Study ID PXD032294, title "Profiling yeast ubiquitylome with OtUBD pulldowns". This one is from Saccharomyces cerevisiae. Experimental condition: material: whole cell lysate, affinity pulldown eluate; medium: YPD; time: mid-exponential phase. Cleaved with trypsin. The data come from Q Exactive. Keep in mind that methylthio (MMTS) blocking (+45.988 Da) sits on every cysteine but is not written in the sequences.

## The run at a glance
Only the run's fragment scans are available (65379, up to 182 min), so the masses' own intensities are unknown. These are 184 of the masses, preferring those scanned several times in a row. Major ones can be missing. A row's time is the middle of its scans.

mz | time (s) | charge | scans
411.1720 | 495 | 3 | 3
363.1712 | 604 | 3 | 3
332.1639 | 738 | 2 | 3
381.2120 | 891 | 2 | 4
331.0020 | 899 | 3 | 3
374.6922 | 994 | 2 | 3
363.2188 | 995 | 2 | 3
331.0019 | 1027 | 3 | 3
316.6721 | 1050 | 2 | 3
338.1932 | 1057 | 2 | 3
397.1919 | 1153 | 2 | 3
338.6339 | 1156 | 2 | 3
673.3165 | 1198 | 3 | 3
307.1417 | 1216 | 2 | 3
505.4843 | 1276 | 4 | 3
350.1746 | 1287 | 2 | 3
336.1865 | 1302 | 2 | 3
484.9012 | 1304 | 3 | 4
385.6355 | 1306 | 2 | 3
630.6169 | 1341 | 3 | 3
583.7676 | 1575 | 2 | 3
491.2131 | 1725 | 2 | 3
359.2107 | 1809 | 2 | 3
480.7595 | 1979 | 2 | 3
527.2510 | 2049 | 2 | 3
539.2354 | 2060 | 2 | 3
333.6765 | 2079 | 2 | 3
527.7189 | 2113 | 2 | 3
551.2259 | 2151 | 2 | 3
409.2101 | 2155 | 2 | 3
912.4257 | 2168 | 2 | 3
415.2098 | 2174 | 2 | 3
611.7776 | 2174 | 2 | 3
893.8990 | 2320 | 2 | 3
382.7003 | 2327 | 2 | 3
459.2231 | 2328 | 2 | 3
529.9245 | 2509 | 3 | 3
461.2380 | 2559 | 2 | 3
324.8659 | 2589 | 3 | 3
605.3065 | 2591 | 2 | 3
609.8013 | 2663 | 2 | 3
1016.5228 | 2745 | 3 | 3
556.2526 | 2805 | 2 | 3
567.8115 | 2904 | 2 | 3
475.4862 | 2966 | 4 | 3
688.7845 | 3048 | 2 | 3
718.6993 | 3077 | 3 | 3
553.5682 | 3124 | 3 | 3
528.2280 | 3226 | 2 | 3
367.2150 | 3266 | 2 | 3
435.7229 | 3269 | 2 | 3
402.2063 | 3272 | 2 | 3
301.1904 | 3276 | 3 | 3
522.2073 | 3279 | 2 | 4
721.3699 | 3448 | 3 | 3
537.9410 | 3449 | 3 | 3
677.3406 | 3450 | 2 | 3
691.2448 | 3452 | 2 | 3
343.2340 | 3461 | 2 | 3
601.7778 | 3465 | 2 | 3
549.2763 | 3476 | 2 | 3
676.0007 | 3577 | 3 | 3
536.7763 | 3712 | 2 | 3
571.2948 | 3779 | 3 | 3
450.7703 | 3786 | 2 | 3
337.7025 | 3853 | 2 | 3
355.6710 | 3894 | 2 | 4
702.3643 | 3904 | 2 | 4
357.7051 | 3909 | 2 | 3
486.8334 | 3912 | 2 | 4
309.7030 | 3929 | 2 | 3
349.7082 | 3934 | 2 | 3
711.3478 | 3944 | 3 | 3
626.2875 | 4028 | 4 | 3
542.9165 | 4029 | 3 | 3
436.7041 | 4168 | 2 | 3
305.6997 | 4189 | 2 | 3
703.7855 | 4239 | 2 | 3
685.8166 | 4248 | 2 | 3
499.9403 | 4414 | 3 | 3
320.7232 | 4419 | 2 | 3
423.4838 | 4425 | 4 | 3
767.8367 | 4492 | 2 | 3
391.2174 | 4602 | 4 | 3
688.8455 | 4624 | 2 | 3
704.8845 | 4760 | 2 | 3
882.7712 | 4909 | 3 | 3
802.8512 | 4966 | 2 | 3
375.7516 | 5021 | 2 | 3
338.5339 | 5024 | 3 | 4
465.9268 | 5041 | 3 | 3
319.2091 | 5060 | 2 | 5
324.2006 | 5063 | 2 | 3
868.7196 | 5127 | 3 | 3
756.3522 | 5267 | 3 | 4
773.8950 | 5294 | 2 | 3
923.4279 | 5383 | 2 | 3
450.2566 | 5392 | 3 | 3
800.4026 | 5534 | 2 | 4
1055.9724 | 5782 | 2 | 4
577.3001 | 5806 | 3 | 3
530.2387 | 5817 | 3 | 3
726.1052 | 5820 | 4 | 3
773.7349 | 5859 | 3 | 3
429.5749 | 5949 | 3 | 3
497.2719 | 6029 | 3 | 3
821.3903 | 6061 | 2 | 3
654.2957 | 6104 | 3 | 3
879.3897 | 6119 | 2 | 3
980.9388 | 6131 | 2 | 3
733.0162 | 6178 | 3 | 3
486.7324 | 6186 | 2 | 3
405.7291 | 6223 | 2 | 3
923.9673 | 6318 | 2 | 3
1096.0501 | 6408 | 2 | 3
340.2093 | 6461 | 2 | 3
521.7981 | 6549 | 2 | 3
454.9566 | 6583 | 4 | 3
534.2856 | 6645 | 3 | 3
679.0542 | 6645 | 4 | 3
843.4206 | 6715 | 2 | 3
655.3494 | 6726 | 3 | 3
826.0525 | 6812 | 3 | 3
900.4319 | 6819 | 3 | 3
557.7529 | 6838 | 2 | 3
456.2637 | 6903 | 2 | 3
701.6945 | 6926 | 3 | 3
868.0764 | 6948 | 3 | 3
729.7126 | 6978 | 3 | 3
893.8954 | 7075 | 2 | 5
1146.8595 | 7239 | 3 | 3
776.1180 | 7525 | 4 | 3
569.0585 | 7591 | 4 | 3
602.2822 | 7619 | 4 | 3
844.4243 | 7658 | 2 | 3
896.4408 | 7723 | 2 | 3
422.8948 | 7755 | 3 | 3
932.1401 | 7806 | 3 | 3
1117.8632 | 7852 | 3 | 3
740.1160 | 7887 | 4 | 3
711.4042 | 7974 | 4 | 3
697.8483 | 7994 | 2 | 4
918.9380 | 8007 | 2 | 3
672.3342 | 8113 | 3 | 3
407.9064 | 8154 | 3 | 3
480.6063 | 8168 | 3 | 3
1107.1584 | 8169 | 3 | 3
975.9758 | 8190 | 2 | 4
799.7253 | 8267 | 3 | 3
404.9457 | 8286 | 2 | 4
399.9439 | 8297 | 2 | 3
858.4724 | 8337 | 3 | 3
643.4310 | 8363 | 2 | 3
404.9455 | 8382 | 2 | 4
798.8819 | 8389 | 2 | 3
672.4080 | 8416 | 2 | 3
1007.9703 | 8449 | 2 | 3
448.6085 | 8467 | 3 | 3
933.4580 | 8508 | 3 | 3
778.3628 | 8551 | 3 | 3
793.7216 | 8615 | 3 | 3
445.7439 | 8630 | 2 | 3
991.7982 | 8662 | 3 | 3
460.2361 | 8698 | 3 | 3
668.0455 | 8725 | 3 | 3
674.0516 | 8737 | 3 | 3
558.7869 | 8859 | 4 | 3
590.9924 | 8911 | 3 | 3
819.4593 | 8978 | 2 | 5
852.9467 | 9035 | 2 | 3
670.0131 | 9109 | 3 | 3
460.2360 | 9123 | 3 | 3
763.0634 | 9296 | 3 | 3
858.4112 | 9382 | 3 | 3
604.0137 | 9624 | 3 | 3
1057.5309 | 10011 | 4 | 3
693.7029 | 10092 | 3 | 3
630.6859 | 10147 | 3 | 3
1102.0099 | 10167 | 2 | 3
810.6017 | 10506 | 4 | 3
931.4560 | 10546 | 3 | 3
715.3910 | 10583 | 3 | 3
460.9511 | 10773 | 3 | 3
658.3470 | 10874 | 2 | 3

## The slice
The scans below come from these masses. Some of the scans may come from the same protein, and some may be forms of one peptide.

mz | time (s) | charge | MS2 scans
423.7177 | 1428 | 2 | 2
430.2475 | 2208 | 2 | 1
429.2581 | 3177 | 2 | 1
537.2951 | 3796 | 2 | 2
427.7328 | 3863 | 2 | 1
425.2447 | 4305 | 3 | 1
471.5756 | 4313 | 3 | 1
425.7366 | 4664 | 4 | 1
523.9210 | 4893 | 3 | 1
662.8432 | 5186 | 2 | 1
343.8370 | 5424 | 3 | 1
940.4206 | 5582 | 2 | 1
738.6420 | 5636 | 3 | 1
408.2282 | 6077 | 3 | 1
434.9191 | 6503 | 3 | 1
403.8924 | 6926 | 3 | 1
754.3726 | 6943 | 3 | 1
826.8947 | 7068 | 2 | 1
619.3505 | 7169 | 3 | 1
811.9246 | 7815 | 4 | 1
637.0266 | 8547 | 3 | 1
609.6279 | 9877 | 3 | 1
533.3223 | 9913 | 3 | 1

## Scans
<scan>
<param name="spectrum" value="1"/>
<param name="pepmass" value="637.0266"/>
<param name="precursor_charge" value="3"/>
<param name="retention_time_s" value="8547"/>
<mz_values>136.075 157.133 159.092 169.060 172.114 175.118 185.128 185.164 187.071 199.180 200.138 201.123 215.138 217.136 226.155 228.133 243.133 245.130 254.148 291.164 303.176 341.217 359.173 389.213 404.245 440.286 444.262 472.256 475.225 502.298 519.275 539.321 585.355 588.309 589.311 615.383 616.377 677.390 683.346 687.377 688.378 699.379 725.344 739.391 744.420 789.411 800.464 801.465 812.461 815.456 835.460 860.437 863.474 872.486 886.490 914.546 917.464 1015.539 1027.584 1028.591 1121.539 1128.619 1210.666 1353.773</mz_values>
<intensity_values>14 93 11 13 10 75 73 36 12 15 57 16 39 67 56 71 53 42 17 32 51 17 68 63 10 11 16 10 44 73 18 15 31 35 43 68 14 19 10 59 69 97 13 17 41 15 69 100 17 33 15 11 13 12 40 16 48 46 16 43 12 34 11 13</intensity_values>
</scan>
First choice: ALLEEPKLEAAELLVDR
Confidence in the match: high, 99%
Ions assigned: 175.118 (y1), 389.213 (y3), 502.298 (y4), 615.383 (y5), 744.420 (y6), 815.456 (y7), 886.490 (y8), 1015.539 (y9), 1128.619 (y10), 1353.773 (y12), 677.390 (y12^2+), 185.128 (b2), 801.465 (b15-H2O^2+), 157.133 (a2)

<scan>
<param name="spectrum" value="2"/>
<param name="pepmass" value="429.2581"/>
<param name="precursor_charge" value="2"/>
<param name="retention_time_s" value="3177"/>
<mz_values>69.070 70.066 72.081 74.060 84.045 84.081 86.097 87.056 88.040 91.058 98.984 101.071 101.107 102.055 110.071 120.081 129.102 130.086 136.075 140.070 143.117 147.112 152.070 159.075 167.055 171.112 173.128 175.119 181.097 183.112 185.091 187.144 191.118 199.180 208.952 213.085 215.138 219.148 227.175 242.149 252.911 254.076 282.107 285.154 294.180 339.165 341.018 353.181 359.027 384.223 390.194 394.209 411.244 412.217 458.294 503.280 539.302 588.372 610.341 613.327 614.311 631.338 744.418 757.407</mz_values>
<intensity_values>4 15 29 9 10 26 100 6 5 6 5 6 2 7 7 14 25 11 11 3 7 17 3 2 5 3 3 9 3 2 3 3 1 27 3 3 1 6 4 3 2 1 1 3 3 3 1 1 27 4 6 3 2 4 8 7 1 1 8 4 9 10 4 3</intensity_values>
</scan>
First choice: IIQINEK
Confidence in the match: low, 60%
Alternatives: LIQINEK - very low, 35%
Mass alone cannot separate the I and L versions.
Ions assigned, taking the likeliest candidate: 147.112 (y1), 390.194 (y3), 503.280 (y4), 631.338 (y5), 744.418 (y6), 227.175 (b2), 129.102 (y1-H2O), 130.086 (y1-NH3), 613.327 (y5-H2O), 614.311 (y5-NH3), 199.180 (a2), 84.045 (imm(E-H2O)), 84.081 (imm(K-NH3)), 86.097 (imm(L/I)), 87.056 (imm(N)), 101.071 (imm(Q)), 101.107 (imm(K)), 102.055 (imm(E))

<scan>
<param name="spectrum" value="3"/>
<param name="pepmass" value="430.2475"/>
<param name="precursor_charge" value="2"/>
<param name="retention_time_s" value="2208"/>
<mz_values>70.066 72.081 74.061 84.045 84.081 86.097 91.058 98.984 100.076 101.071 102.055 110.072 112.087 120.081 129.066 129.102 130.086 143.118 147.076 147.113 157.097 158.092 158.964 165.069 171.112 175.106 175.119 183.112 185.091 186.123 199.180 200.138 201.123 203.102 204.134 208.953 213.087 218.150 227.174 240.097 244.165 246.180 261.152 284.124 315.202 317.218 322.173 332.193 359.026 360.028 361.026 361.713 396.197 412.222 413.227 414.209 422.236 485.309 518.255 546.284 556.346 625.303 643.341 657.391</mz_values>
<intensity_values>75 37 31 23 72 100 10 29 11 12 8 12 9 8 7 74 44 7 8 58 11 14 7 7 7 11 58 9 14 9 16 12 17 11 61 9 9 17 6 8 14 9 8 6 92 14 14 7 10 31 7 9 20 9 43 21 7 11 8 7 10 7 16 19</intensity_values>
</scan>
First choice: TTTAGPLAK
Confidence in the match: high, 99%
Ions assigned: 147.113 (y1), 218.150 (y2), 485.309 (y5), 556.346 (y6), 657.391 (y7), 203.102 (b2), 129.102 (y1-H2O), 130.086 (y1-NH3), 200.138 (y2-H2O), 201.123 (y2-NH3), 185.091 (b2-H2O), 74.061 (a1), 175.106 (a2), 70.066 (imm(P)), 84.081 (imm(K-NH3)), 86.097 (imm(L/I))

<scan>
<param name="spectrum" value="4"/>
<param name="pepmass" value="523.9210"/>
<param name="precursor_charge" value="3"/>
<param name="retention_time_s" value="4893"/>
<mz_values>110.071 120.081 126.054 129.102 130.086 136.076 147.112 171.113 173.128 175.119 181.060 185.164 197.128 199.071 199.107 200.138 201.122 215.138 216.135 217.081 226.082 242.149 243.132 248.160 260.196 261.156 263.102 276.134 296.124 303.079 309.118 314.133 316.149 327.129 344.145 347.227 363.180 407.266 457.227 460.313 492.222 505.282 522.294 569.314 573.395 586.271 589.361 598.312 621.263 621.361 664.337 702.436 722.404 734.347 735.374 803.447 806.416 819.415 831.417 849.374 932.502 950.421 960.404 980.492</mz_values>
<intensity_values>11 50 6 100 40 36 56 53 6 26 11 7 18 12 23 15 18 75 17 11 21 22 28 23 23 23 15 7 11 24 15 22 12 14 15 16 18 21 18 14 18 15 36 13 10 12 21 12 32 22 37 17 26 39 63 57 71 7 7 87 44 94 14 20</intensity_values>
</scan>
First choice: ENMSKEETVDFIK
Confidence in the match: high, 99%
Ions assigned: 147.112 (y1), 260.196 (y2), 407.266 (y3), 522.294 (y4), 621.361 (y5), 722.404 (y6), 980.492 (y8), 598.312 (y10^2+), 129.102 (y1-H2O), 130.086 (y1-NH3), 226.082 (b2-H2O), 120.081 (imm(F))
Probably mixed in: IEDDILVTK, 2+, precursor 523.29. Ions: 243.132 (b2), 248.160 (y2), 347.227 (y3), 460.313 (y4), 573.395 (y5), 586.271 (b5), 803.447 (y7)

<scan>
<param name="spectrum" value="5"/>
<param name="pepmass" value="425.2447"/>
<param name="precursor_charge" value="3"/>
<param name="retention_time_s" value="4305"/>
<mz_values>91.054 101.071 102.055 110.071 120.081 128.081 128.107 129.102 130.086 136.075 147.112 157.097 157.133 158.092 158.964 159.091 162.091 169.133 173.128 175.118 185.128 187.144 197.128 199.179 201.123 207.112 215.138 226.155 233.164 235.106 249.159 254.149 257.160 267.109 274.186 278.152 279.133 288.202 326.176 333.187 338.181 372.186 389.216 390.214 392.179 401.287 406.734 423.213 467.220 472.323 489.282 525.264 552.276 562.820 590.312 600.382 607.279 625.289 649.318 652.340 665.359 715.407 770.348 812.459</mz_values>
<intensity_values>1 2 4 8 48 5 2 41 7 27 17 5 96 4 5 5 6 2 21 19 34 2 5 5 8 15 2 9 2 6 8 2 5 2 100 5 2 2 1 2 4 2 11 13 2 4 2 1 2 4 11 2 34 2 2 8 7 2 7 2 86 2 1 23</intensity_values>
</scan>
First choice: unidentified

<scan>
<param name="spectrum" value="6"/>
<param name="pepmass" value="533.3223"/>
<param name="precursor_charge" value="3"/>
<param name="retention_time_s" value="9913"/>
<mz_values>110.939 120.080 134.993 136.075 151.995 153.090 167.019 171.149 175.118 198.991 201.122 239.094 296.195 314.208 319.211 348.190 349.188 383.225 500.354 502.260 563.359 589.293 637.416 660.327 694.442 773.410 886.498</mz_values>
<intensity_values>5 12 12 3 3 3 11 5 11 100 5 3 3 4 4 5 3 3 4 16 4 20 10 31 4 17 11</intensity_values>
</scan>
First choice: VVSLLSILIASPTER
Confidence in the match: fairly high, 90%
Ions assigned: 175.118 (y1), 502.260 (y4), 589.293 (y5), 660.327 (y6), 773.410 (y7), 886.498 (y8), 694.442 (b7-H2O), 171.149 (a2), 296.195 (internal-SLL-H2O), 314.208 (internal-SLL)

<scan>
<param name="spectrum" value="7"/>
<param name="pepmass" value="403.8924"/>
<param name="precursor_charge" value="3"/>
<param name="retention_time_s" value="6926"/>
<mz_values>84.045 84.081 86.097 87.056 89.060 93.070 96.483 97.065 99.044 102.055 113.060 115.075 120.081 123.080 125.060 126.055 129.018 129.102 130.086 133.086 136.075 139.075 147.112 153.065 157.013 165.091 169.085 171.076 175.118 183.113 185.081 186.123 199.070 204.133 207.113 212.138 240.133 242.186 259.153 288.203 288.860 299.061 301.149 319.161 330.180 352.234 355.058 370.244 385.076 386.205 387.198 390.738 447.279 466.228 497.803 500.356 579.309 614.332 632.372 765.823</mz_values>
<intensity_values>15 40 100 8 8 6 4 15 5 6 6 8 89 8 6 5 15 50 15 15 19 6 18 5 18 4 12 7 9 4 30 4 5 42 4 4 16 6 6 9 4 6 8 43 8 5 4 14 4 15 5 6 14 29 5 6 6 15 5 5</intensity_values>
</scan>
First choice: KLQFNLFDGK
Confidence in the match: high, 99%
Ions assigned: 147.112 (y1), 204.133 (y2), 319.161 (y3), 466.228 (y4), 579.309 (y5), 242.186 (b2), 370.244 (b3), 129.102 (y1-H2O), 130.086 (y1-NH3), 186.123 (y2-H2O), 301.149 (y3-H2O), 352.234 (b3-H2O), 614.332 (b5-NH3), 84.045 (imm(Q-NH3)), 84.081 (imm(K-NH3)), 86.097 (imm(L/I)), 87.056 (imm(N)), 120.081 (imm(F))

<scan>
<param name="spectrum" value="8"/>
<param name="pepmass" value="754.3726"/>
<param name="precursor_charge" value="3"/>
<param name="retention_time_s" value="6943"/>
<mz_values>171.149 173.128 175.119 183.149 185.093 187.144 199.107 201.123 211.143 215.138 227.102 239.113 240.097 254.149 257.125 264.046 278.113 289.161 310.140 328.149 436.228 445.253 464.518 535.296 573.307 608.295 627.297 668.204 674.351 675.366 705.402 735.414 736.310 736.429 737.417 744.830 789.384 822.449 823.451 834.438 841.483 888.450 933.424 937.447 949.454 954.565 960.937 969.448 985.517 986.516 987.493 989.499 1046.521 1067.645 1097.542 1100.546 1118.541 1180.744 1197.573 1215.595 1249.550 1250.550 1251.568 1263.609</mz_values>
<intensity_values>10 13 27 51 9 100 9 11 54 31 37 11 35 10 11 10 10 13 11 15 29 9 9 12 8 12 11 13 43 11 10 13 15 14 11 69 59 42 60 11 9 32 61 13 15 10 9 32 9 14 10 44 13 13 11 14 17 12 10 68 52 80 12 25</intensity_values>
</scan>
First choice: NGKEFELDIPETVDTQGNVR
Confidence in the match: high, 99%
Ions assigned: 175.119 (y1), 445.253 (y4), 573.307 (y5), 674.351 (y6), 789.384 (y7), 888.450 (y8), 989.499 (y9), 1118.541 (y10), 1215.595 (y11), 608.295 (y11^2+), 933.424 (b8), 1046.521 (b9), 937.447 (b17^2+), 1100.546 (y10-H2O), 1197.573 (y11-H2O), 310.140 (internal-PET-H2O), 328.149 (internal-PET)

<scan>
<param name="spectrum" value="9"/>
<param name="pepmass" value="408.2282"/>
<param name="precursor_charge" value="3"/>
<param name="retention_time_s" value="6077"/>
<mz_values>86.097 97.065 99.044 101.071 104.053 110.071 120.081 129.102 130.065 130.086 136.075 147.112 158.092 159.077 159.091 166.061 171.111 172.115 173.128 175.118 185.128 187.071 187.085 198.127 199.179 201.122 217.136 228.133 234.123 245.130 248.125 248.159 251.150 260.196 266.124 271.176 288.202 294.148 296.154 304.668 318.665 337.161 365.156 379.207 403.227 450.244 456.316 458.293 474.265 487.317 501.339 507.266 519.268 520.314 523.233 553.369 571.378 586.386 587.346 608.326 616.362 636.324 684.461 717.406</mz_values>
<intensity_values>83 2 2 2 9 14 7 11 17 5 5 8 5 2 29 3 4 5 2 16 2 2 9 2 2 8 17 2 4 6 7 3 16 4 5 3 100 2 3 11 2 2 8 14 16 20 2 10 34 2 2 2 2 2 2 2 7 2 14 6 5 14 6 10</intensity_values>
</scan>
First choice: IHQAWLADLR
Confidence in the match: high, 99%
Ions assigned: 175.118 (y1), 288.202 (y2), 403.227 (y3), 474.265 (y4), 587.346 (y5), 251.150 (b2), 379.207 (b3), 450.244 (b4), 636.324 (b5), 318.665 (b5^2+), 158.092 (y1-NH3), 271.176 (y2-NH3), 608.326 (a5), 159.077 (internal-AD-CO), 185.128 (internal-LA), 187.071 (internal-AD), 266.124 (internal-HQ), 337.161 (internal-HQA), 86.097 (imm(L/I)), 101.071 (imm(Q)), 110.071 (imm(H)), 159.091 (imm(W))

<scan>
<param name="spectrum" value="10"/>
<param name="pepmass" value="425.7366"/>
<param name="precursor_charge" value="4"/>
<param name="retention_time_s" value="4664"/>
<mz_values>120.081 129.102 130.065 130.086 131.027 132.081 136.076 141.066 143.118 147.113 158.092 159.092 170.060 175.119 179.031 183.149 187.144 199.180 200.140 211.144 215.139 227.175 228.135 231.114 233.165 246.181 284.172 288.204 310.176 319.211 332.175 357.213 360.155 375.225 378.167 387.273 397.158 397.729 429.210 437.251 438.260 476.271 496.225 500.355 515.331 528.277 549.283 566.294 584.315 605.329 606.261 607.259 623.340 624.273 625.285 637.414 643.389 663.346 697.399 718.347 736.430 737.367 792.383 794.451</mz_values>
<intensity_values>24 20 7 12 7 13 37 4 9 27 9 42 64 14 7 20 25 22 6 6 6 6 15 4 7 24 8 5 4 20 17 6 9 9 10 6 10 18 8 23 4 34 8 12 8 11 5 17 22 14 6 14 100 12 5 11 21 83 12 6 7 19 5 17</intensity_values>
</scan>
First choice: NKGEVYTIPLGGSVHK picked at isotope +1
Confidence in the match: high, 99%
Ions assigned: 147.113 (y1), 284.172 (y2), 584.315 (y6), 697.399 (y7), 794.451 (y8), 397.729 (y8^2+), 429.210 (b4), 528.277 (b5), 792.383 (b7), 129.102 (y1-H2O), 130.086 (y1-NH3), 136.076 (imm(Y))

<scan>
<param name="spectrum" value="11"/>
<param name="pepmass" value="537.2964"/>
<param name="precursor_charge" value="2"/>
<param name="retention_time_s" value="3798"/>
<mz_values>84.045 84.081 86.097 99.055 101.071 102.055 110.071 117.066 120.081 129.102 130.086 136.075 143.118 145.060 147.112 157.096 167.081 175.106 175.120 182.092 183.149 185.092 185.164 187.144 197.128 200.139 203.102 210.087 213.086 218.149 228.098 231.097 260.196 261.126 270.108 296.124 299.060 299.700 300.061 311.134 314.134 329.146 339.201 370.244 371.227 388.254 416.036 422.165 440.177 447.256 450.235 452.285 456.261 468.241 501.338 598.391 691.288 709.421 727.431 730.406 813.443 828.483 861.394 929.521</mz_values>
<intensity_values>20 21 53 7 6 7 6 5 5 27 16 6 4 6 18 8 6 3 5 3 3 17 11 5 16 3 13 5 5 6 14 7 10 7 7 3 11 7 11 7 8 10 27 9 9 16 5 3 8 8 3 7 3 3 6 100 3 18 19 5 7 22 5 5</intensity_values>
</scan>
First choice: GSTTEPIQLK
Confidence in the match: high, 99%
Ions assigned: 147.112 (y1), 260.196 (y2), 388.254 (y3), 501.338 (y4), 598.391 (y5), 299.700 (y5^2+), 727.431 (y6), 828.483 (y7), 929.521 (y8), 145.060 (b2), 129.102 (y1-H2O), 130.086 (y1-NH3), 370.244 (y3-H2O), 371.227 (y3-NH3), 709.421 (y6-H2O), 456.261 (y8-H2O^2+), 228.098 (b3-H2O), 329.146 (b4-H2O), 117.066 (a2), 175.106 (internal-TT-CO), 185.092 (internal-TT-H2O), 203.102 (internal-TT), 213.086 (internal-TE-H2O), 231.097 (internal-TE), 339.201 (internal-PIQ), 452.285 (internal-PIQL), 468.241 (internal-EPIQ), 84.045 (imm(E-H2O)), 84.081 (imm(K-NH3)), 86.097 (imm(L/I)), 101.071 (imm(Q)), 102.055 (imm(E))

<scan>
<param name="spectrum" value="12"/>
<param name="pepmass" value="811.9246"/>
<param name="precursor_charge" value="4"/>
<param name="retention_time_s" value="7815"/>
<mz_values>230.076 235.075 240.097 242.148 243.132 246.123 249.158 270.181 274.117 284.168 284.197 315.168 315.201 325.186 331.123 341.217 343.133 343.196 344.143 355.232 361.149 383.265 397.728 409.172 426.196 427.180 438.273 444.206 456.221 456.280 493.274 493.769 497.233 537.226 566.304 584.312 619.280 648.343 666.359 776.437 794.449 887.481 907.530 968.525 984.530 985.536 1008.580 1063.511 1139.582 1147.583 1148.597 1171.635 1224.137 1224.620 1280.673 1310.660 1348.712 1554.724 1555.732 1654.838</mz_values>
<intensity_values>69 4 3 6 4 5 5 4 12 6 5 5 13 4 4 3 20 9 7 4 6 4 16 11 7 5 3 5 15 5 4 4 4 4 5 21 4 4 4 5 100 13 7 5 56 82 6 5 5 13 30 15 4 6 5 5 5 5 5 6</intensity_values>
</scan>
First choice: DNLTAGIIVAGYDDKNKGEVYTIPLGGSVHK
Confidence in the match: fairly high, 90%
Ions assigned: 284.168 (y2), 584.312 (y6), 794.449 (y8), 397.728 (y8^2+), 907.530 (y9), 1008.580 (y10), 1171.635 (y11), 1224.137 (y23^2+), 1280.673 (y24^2+), 230.076 (b2), 444.206 (b4), 968.525 (b10), 566.304 (y6-H2O), 776.437 (y8-H2O), 426.196 (b4-H2O), 427.180 (b4-NH3), 497.233 (b5-H2O), 315.168 (a3), 242.148 (internal-AGI), 284.197 (internal-GII), 325.186 (internal-PLGG), 341.217 (internal-IVAG), 343.196 (internal-LTAG), 355.232 (internal-AGII), 383.265 (internal-GIIV)

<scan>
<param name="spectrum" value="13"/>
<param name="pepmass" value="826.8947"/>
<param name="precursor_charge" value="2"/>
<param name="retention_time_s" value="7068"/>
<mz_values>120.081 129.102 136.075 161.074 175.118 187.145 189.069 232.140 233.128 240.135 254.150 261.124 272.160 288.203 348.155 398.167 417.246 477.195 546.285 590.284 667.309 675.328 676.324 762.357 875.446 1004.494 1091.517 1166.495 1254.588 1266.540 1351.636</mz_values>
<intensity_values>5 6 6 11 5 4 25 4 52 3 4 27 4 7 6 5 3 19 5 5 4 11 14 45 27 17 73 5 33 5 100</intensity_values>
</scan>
First choice: GMIPYSEISEEEIR
Confidence in the match: high, 99%
Ions assigned: 175.118 (y1), 288.203 (y2), 417.246 (y3), 546.285 (y4), 675.328 (y5), 762.357 (y6), 875.446 (y7), 1004.494 (y8), 1091.517 (y9), 1254.588 (y10), 1351.636 (y11), 676.324 (y11^2+), 189.069 (b2), 667.309 (y11-H2O^2+), 161.074 (a2), 233.128 (internal-PY-CO), 261.124 (internal-PY), 348.155 (internal-PYS), 477.195 (internal-PYSE), 590.284 (internal-PYSEI), 136.075 (imm(Y))

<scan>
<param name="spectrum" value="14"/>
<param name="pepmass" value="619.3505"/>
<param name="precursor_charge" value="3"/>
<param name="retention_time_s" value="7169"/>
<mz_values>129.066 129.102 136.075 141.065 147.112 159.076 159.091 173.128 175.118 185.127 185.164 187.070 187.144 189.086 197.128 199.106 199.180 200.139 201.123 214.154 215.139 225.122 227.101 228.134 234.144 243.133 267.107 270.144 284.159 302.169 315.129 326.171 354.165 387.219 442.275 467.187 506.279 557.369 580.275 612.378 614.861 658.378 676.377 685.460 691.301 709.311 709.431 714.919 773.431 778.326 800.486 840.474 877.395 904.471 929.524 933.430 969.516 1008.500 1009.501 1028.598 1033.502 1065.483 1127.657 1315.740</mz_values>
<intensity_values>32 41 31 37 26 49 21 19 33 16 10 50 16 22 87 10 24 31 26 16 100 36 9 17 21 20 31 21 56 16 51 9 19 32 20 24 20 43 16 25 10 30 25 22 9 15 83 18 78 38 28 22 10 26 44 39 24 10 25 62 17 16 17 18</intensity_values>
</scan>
First choice: GEQILSTVVEDKPLLSK
Confidence in the match: high, 99%
Ions assigned: 147.112 (y1), 234.144 (y2), 557.369 (y5), 685.460 (y6), 800.486 (y7), 929.524 (y8), 1028.598 (y9), 1127.657 (y10), 614.861 (y11^2+), 1315.740 (y12), 658.378 (y12^2+), 714.919 (y13^2+), 187.070 (b2), 315.129 (b3), 129.102 (y1-H2O), 159.076 (a2), 284.159 (internal-LST-H2O), 302.169 (internal-LST)

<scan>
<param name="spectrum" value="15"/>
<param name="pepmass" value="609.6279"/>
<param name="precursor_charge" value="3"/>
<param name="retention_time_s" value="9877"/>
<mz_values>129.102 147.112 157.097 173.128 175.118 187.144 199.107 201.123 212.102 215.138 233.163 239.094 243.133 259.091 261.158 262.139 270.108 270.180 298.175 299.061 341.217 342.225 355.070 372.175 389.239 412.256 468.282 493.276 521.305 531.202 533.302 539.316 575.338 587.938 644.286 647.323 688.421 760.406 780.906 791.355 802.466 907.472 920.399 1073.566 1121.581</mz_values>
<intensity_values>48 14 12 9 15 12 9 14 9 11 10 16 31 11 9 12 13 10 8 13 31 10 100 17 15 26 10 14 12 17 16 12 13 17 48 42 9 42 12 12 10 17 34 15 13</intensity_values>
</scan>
First choice: KGDDDIFEFLEELEK
Confidence in the match: high, 99%
Ions assigned: 147.112 (y1), 389.239 (y3), 647.323 (y5), 760.406 (y6), 907.472 (y7), 531.202 (b5), 644.286 (b6), 791.355 (b7), 920.399 (b8), 129.102 (y1-H2O), 372.175 (internal-LEE)

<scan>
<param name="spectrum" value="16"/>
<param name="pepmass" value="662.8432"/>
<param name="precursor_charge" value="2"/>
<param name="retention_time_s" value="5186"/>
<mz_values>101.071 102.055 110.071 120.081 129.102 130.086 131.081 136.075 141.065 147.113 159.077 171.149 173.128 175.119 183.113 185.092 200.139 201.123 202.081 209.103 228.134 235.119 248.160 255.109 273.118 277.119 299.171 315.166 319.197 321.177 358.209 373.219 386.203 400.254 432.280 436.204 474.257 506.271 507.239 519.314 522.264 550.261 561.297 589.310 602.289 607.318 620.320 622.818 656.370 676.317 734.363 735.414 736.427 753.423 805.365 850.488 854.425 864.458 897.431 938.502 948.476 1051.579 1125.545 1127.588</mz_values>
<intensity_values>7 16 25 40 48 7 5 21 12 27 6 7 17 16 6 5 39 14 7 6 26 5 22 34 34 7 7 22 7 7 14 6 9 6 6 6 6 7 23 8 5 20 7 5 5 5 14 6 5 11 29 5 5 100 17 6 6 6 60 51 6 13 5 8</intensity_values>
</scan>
First choice: LSNIYNIADSSK
Confidence in the match: high, 99%
Ions assigned: 147.113 (y1), 321.177 (y3), 436.204 (y4), 507.239 (y5), 620.320 (y6), 734.363 (y7), 897.431 (y8), 201.123 (b2), 315.166 (b3), 129.102 (y1-H2O), 130.086 (y1-NH3), 183.113 (b2-H2O), 173.128 (a2), 299.171 (internal-NIA), 136.075 (imm(Y))

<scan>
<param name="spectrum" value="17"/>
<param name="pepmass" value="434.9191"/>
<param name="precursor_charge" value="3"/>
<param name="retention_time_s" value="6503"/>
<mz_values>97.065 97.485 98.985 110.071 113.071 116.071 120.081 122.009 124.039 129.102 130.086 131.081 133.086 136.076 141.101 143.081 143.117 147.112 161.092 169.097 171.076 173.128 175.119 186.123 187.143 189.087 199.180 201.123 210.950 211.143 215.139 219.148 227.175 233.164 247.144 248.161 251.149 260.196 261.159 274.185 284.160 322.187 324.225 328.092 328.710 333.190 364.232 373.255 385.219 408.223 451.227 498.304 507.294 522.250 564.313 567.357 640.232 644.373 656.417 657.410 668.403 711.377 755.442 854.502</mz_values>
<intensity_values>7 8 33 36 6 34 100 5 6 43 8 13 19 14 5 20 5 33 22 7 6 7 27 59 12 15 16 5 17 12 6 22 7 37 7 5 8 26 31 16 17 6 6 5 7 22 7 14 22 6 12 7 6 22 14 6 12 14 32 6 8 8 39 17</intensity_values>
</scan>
First choice: STLFVSGIIHTK
Confidence in the match: high, 99%
Ions assigned: 147.112 (y1), 248.161 (y2), 385.219 (y3), 498.304 (y4), 668.403 (y6), 755.442 (y7), 854.502 (y8), 189.087 (b2), 129.102 (y1-H2O), 130.086 (y1-NH3), 116.071 (y2-NH3^2+), 171.076 (b2-H2O), 284.160 (b3-H2O), 161.092 (a2), 364.232 (internal-IIH), 110.071 (imm(H)), 120.081 (imm(F))

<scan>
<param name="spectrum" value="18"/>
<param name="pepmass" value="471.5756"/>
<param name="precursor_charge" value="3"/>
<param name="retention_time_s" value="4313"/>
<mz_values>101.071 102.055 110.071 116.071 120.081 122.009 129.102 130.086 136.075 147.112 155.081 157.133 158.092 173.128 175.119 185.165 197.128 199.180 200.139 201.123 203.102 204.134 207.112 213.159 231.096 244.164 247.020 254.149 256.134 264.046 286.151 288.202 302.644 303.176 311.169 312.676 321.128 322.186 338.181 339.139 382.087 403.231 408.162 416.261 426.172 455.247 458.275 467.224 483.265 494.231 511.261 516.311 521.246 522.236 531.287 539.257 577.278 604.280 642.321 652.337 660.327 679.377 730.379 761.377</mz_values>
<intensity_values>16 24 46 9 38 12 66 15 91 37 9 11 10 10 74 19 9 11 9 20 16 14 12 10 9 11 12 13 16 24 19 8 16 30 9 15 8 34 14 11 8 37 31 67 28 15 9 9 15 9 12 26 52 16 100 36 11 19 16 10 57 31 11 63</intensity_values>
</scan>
First choice: SNHSILTEDLQR
Confidence in the match: high, 99%
Ions assigned: 175.119 (y1), 303.176 (y2), 416.261 (y3), 531.287 (y4), 660.327 (y5), 761.377 (y6), 339.139 (b3), 426.172 (b4), 539.257 (b5), 652.337 (b6), 158.092 (y1-NH3), 286.151 (y2-NH3), 642.321 (y5-H2O), 321.128 (b3-H2O), 408.162 (b4-H2O), 521.246 (b5-H2O), 511.261 (a5), 173.128 (internal-SI-CO), 201.123 (internal-SI), 203.102 (internal-TE-CO), 231.096 (internal-TE), 338.181 (internal-HSI), 101.071 (imm(Q)), 102.055 (imm(E)), 110.071 (imm(H))

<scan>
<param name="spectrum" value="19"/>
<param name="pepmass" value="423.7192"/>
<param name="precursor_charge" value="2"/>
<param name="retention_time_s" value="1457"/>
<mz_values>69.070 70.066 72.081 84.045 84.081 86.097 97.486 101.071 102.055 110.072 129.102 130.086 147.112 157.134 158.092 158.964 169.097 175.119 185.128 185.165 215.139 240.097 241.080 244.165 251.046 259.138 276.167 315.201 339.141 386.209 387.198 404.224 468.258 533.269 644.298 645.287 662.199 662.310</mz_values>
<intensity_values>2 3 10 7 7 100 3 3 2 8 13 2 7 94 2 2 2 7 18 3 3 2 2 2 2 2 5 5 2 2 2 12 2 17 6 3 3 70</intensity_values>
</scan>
First choice: AIEEQTR
Confidence in the match: high, 99%
Ions assigned: 175.119 (y1), 276.167 (y2), 404.224 (y3), 533.269 (y4), 662.310 (y5), 185.128 (b2), 158.092 (y1-NH3), 259.138 (y2-NH3), 387.198 (y3-NH3), 644.298 (y5-H2O), 645.287 (y5-NH3), 157.134 (a2), 84.045 (imm(E-H2O)), 86.097 (imm(L/I)), 101.071 (imm(Q)), 102.055 (imm(E))

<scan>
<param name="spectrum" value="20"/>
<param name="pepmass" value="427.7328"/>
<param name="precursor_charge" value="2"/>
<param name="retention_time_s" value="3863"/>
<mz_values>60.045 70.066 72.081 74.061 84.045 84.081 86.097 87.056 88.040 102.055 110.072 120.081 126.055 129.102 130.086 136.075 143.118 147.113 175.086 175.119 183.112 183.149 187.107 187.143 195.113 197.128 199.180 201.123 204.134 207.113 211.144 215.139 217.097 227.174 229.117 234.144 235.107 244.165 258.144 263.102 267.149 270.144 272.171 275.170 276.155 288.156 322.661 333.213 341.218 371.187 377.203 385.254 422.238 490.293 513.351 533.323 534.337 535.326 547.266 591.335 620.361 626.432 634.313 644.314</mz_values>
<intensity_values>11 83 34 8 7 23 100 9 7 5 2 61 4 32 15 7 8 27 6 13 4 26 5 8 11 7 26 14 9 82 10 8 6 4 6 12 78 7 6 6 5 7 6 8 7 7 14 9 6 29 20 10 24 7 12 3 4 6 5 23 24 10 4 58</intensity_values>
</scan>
First choice: SFSSIVSK
Confidence in the match: high, 99%
Ions assigned: 147.113 (y1), 234.144 (y2), 333.213 (y3), 533.323 (y5), 620.361 (y6), 235.107 (b2), 129.102 (y1-H2O), 130.086 (y1-NH3), 215.139 (y4-NH3^2+), 217.097 (b2-H2O), 60.045 (a1), 207.113 (a2), 183.112 (internal-SI-H2O), 187.107 (internal-VS), 201.123 (internal-SI), 270.144 (internal-SSI-H2O), 288.156 (internal-SSI), 72.081 (imm(V)), 84.081 (imm(K-NH3)), 86.097 (imm(L/I)), 120.081 (imm(F))

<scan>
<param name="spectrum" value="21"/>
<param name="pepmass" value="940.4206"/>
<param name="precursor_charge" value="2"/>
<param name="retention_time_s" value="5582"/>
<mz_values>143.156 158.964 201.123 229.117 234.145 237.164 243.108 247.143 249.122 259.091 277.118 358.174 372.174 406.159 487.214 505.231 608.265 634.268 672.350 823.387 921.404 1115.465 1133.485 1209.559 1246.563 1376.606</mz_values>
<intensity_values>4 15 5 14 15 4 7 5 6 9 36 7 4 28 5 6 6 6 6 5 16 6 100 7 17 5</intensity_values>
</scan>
First choice: EVFEELPDGQQNMESK
Confidence in the match: fairly high, 90%
Ions assigned: 234.145 (y2), 608.265 (y5), 921.404 (y8), 1133.485 (y10), 1246.563 (y11), 229.117 (b2), 505.231 (b4), 634.268 (b5), 1115.465 (y10-H2O), 358.174 (b3-H2O), 487.214 (b4-H2O), 201.123 (a2), 243.108 (internal-QN), 247.143 (internal-VF), 249.122 (internal-FE-CO), 259.091 (internal-EE), 277.118 (internal-FE), 372.174 (internal-EEL), 406.159 (internal-FEE)

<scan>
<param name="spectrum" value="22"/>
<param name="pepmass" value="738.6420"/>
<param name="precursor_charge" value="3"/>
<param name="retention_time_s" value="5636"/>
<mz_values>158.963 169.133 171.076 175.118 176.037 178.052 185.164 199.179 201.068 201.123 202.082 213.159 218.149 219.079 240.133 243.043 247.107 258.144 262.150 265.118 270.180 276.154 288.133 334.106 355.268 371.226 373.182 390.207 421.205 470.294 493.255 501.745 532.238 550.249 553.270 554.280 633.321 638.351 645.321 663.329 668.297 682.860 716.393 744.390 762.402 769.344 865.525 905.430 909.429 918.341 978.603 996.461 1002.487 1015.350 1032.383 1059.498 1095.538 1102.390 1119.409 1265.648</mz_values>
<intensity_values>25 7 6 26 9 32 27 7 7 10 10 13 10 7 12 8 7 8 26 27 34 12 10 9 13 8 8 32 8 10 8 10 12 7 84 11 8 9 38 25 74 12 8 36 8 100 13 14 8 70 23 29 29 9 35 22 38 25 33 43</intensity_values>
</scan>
First choice: no reliable match

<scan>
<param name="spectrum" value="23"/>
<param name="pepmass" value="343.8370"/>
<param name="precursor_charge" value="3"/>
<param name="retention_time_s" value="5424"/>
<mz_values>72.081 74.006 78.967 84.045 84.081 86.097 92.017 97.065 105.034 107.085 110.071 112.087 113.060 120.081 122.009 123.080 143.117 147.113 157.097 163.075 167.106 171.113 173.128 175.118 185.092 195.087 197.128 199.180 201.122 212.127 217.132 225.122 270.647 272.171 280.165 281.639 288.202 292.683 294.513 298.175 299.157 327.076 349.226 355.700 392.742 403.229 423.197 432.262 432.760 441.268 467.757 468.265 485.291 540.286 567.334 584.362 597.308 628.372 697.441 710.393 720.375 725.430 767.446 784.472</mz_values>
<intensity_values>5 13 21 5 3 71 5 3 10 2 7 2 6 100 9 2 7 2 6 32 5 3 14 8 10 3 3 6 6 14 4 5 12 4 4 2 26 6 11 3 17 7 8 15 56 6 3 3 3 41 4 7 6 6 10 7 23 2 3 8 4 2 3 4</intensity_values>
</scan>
First choice: CGLLGHDLR
Confidence in the match: high, 99%
Ions assigned: 175.118 (y1), 288.202 (y2), 403.229 (y3), 540.286 (y4), 270.647 (y4^2+), 597.308 (y5), 299.157 (y5^2+), 710.393 (y6), 355.700 (y6^2+), 122.009 (a1), 423.197 (internal-LGHD), 86.097 (imm(L/I)), 110.071 (imm(H)), 112.087 (imm(R-NH3))

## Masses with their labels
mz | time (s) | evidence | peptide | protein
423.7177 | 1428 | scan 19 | AIEEQTR | YGR130C
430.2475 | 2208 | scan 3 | TTTAGPLAK | APL3
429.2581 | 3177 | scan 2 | IIQINEK (I or L uncertain) | SPB1 (or a close relative)
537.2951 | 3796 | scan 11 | GSTTEPIQLK | TY1B-BL (or a close relative)
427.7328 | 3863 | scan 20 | SFSSIVSK | NRT1
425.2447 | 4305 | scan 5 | unlabelled | -
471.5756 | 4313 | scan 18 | SNHSILTEDLQR | APL3
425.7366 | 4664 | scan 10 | NKGEVYTIPLGGSVHK picked at isotope +1 | PRE3
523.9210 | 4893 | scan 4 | ENMSKEETVDFIK | PRE3
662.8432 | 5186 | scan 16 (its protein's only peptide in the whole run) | LSNIYNIADSSK | RQC2 (rests on one peptide)
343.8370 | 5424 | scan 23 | CGLLGHDLR | PMT7
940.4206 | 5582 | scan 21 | EVFEELPDGQQNMESK | SPB1
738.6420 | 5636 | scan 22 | unlabelled | -
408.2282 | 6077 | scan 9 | IHQAWLADLR | YGR130C
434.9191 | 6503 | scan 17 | STLFVSGIIHTK | APL3
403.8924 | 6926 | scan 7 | KLQFNLFDGK | MTC1
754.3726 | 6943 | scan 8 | NGKEFELDIPETVDTQGNVR | SET5
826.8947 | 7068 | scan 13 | GMIPYSEISEEEIR | NRT1
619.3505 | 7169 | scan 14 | GEQILSTVVEDKPLLSK | SMB1
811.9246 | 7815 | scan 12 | DNLTAGIIVAGYDDKNKGEVYTIPLGGSVHK | PRE3
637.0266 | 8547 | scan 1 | ALLEEPKLEAAELLVDR | SEC23
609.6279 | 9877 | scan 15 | KGDDDIFEFLEELEK | MTC1
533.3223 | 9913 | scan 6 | VVSLLSILIASPTER | APL3

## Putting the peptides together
- Scans 2 and 21: 2 peptides of 27S pre-rRNA (guanosine(2922)-2'-O)-methyltransferase (SPB1, P25582). These scans cover residues 33-39 and 217-232 of its 841 residues. 1 of the peptides could also come from a close relative.
- Scans 3, 6, 17 and 18: 4 peptides of AP-2 complex subunit alpha (APL3, P38065). These scans cover residues 206-217, 302-316, 969-980 and 1005-1013 of its 1025 residues.
- Scans 4, 10 and 12: 3 peptides of Proteasome subunit beta type-1 (PRE3, P38624). These scans cover residues 110-140 and 163-175 of its 215 residues.
- Scans 7 and 15: 2 peptides of Maintenance of telomere capping protein 1 (MTC1, P47018). These scans cover residues 57-71 and 285-294 of its 478 residues.
- Scans 9 and 19: 2 peptides of Uncharacterized protein YGR130C (YGR130C, P53278). These scans cover residues 431-440 and 749-755 of its 816 residues.
- Scans 13 and 20: 2 peptides of Nicotinamide riboside transporter 1 (NRT1, Q08485). These scans cover residues 2-9 and 528-541 of its 598 residues.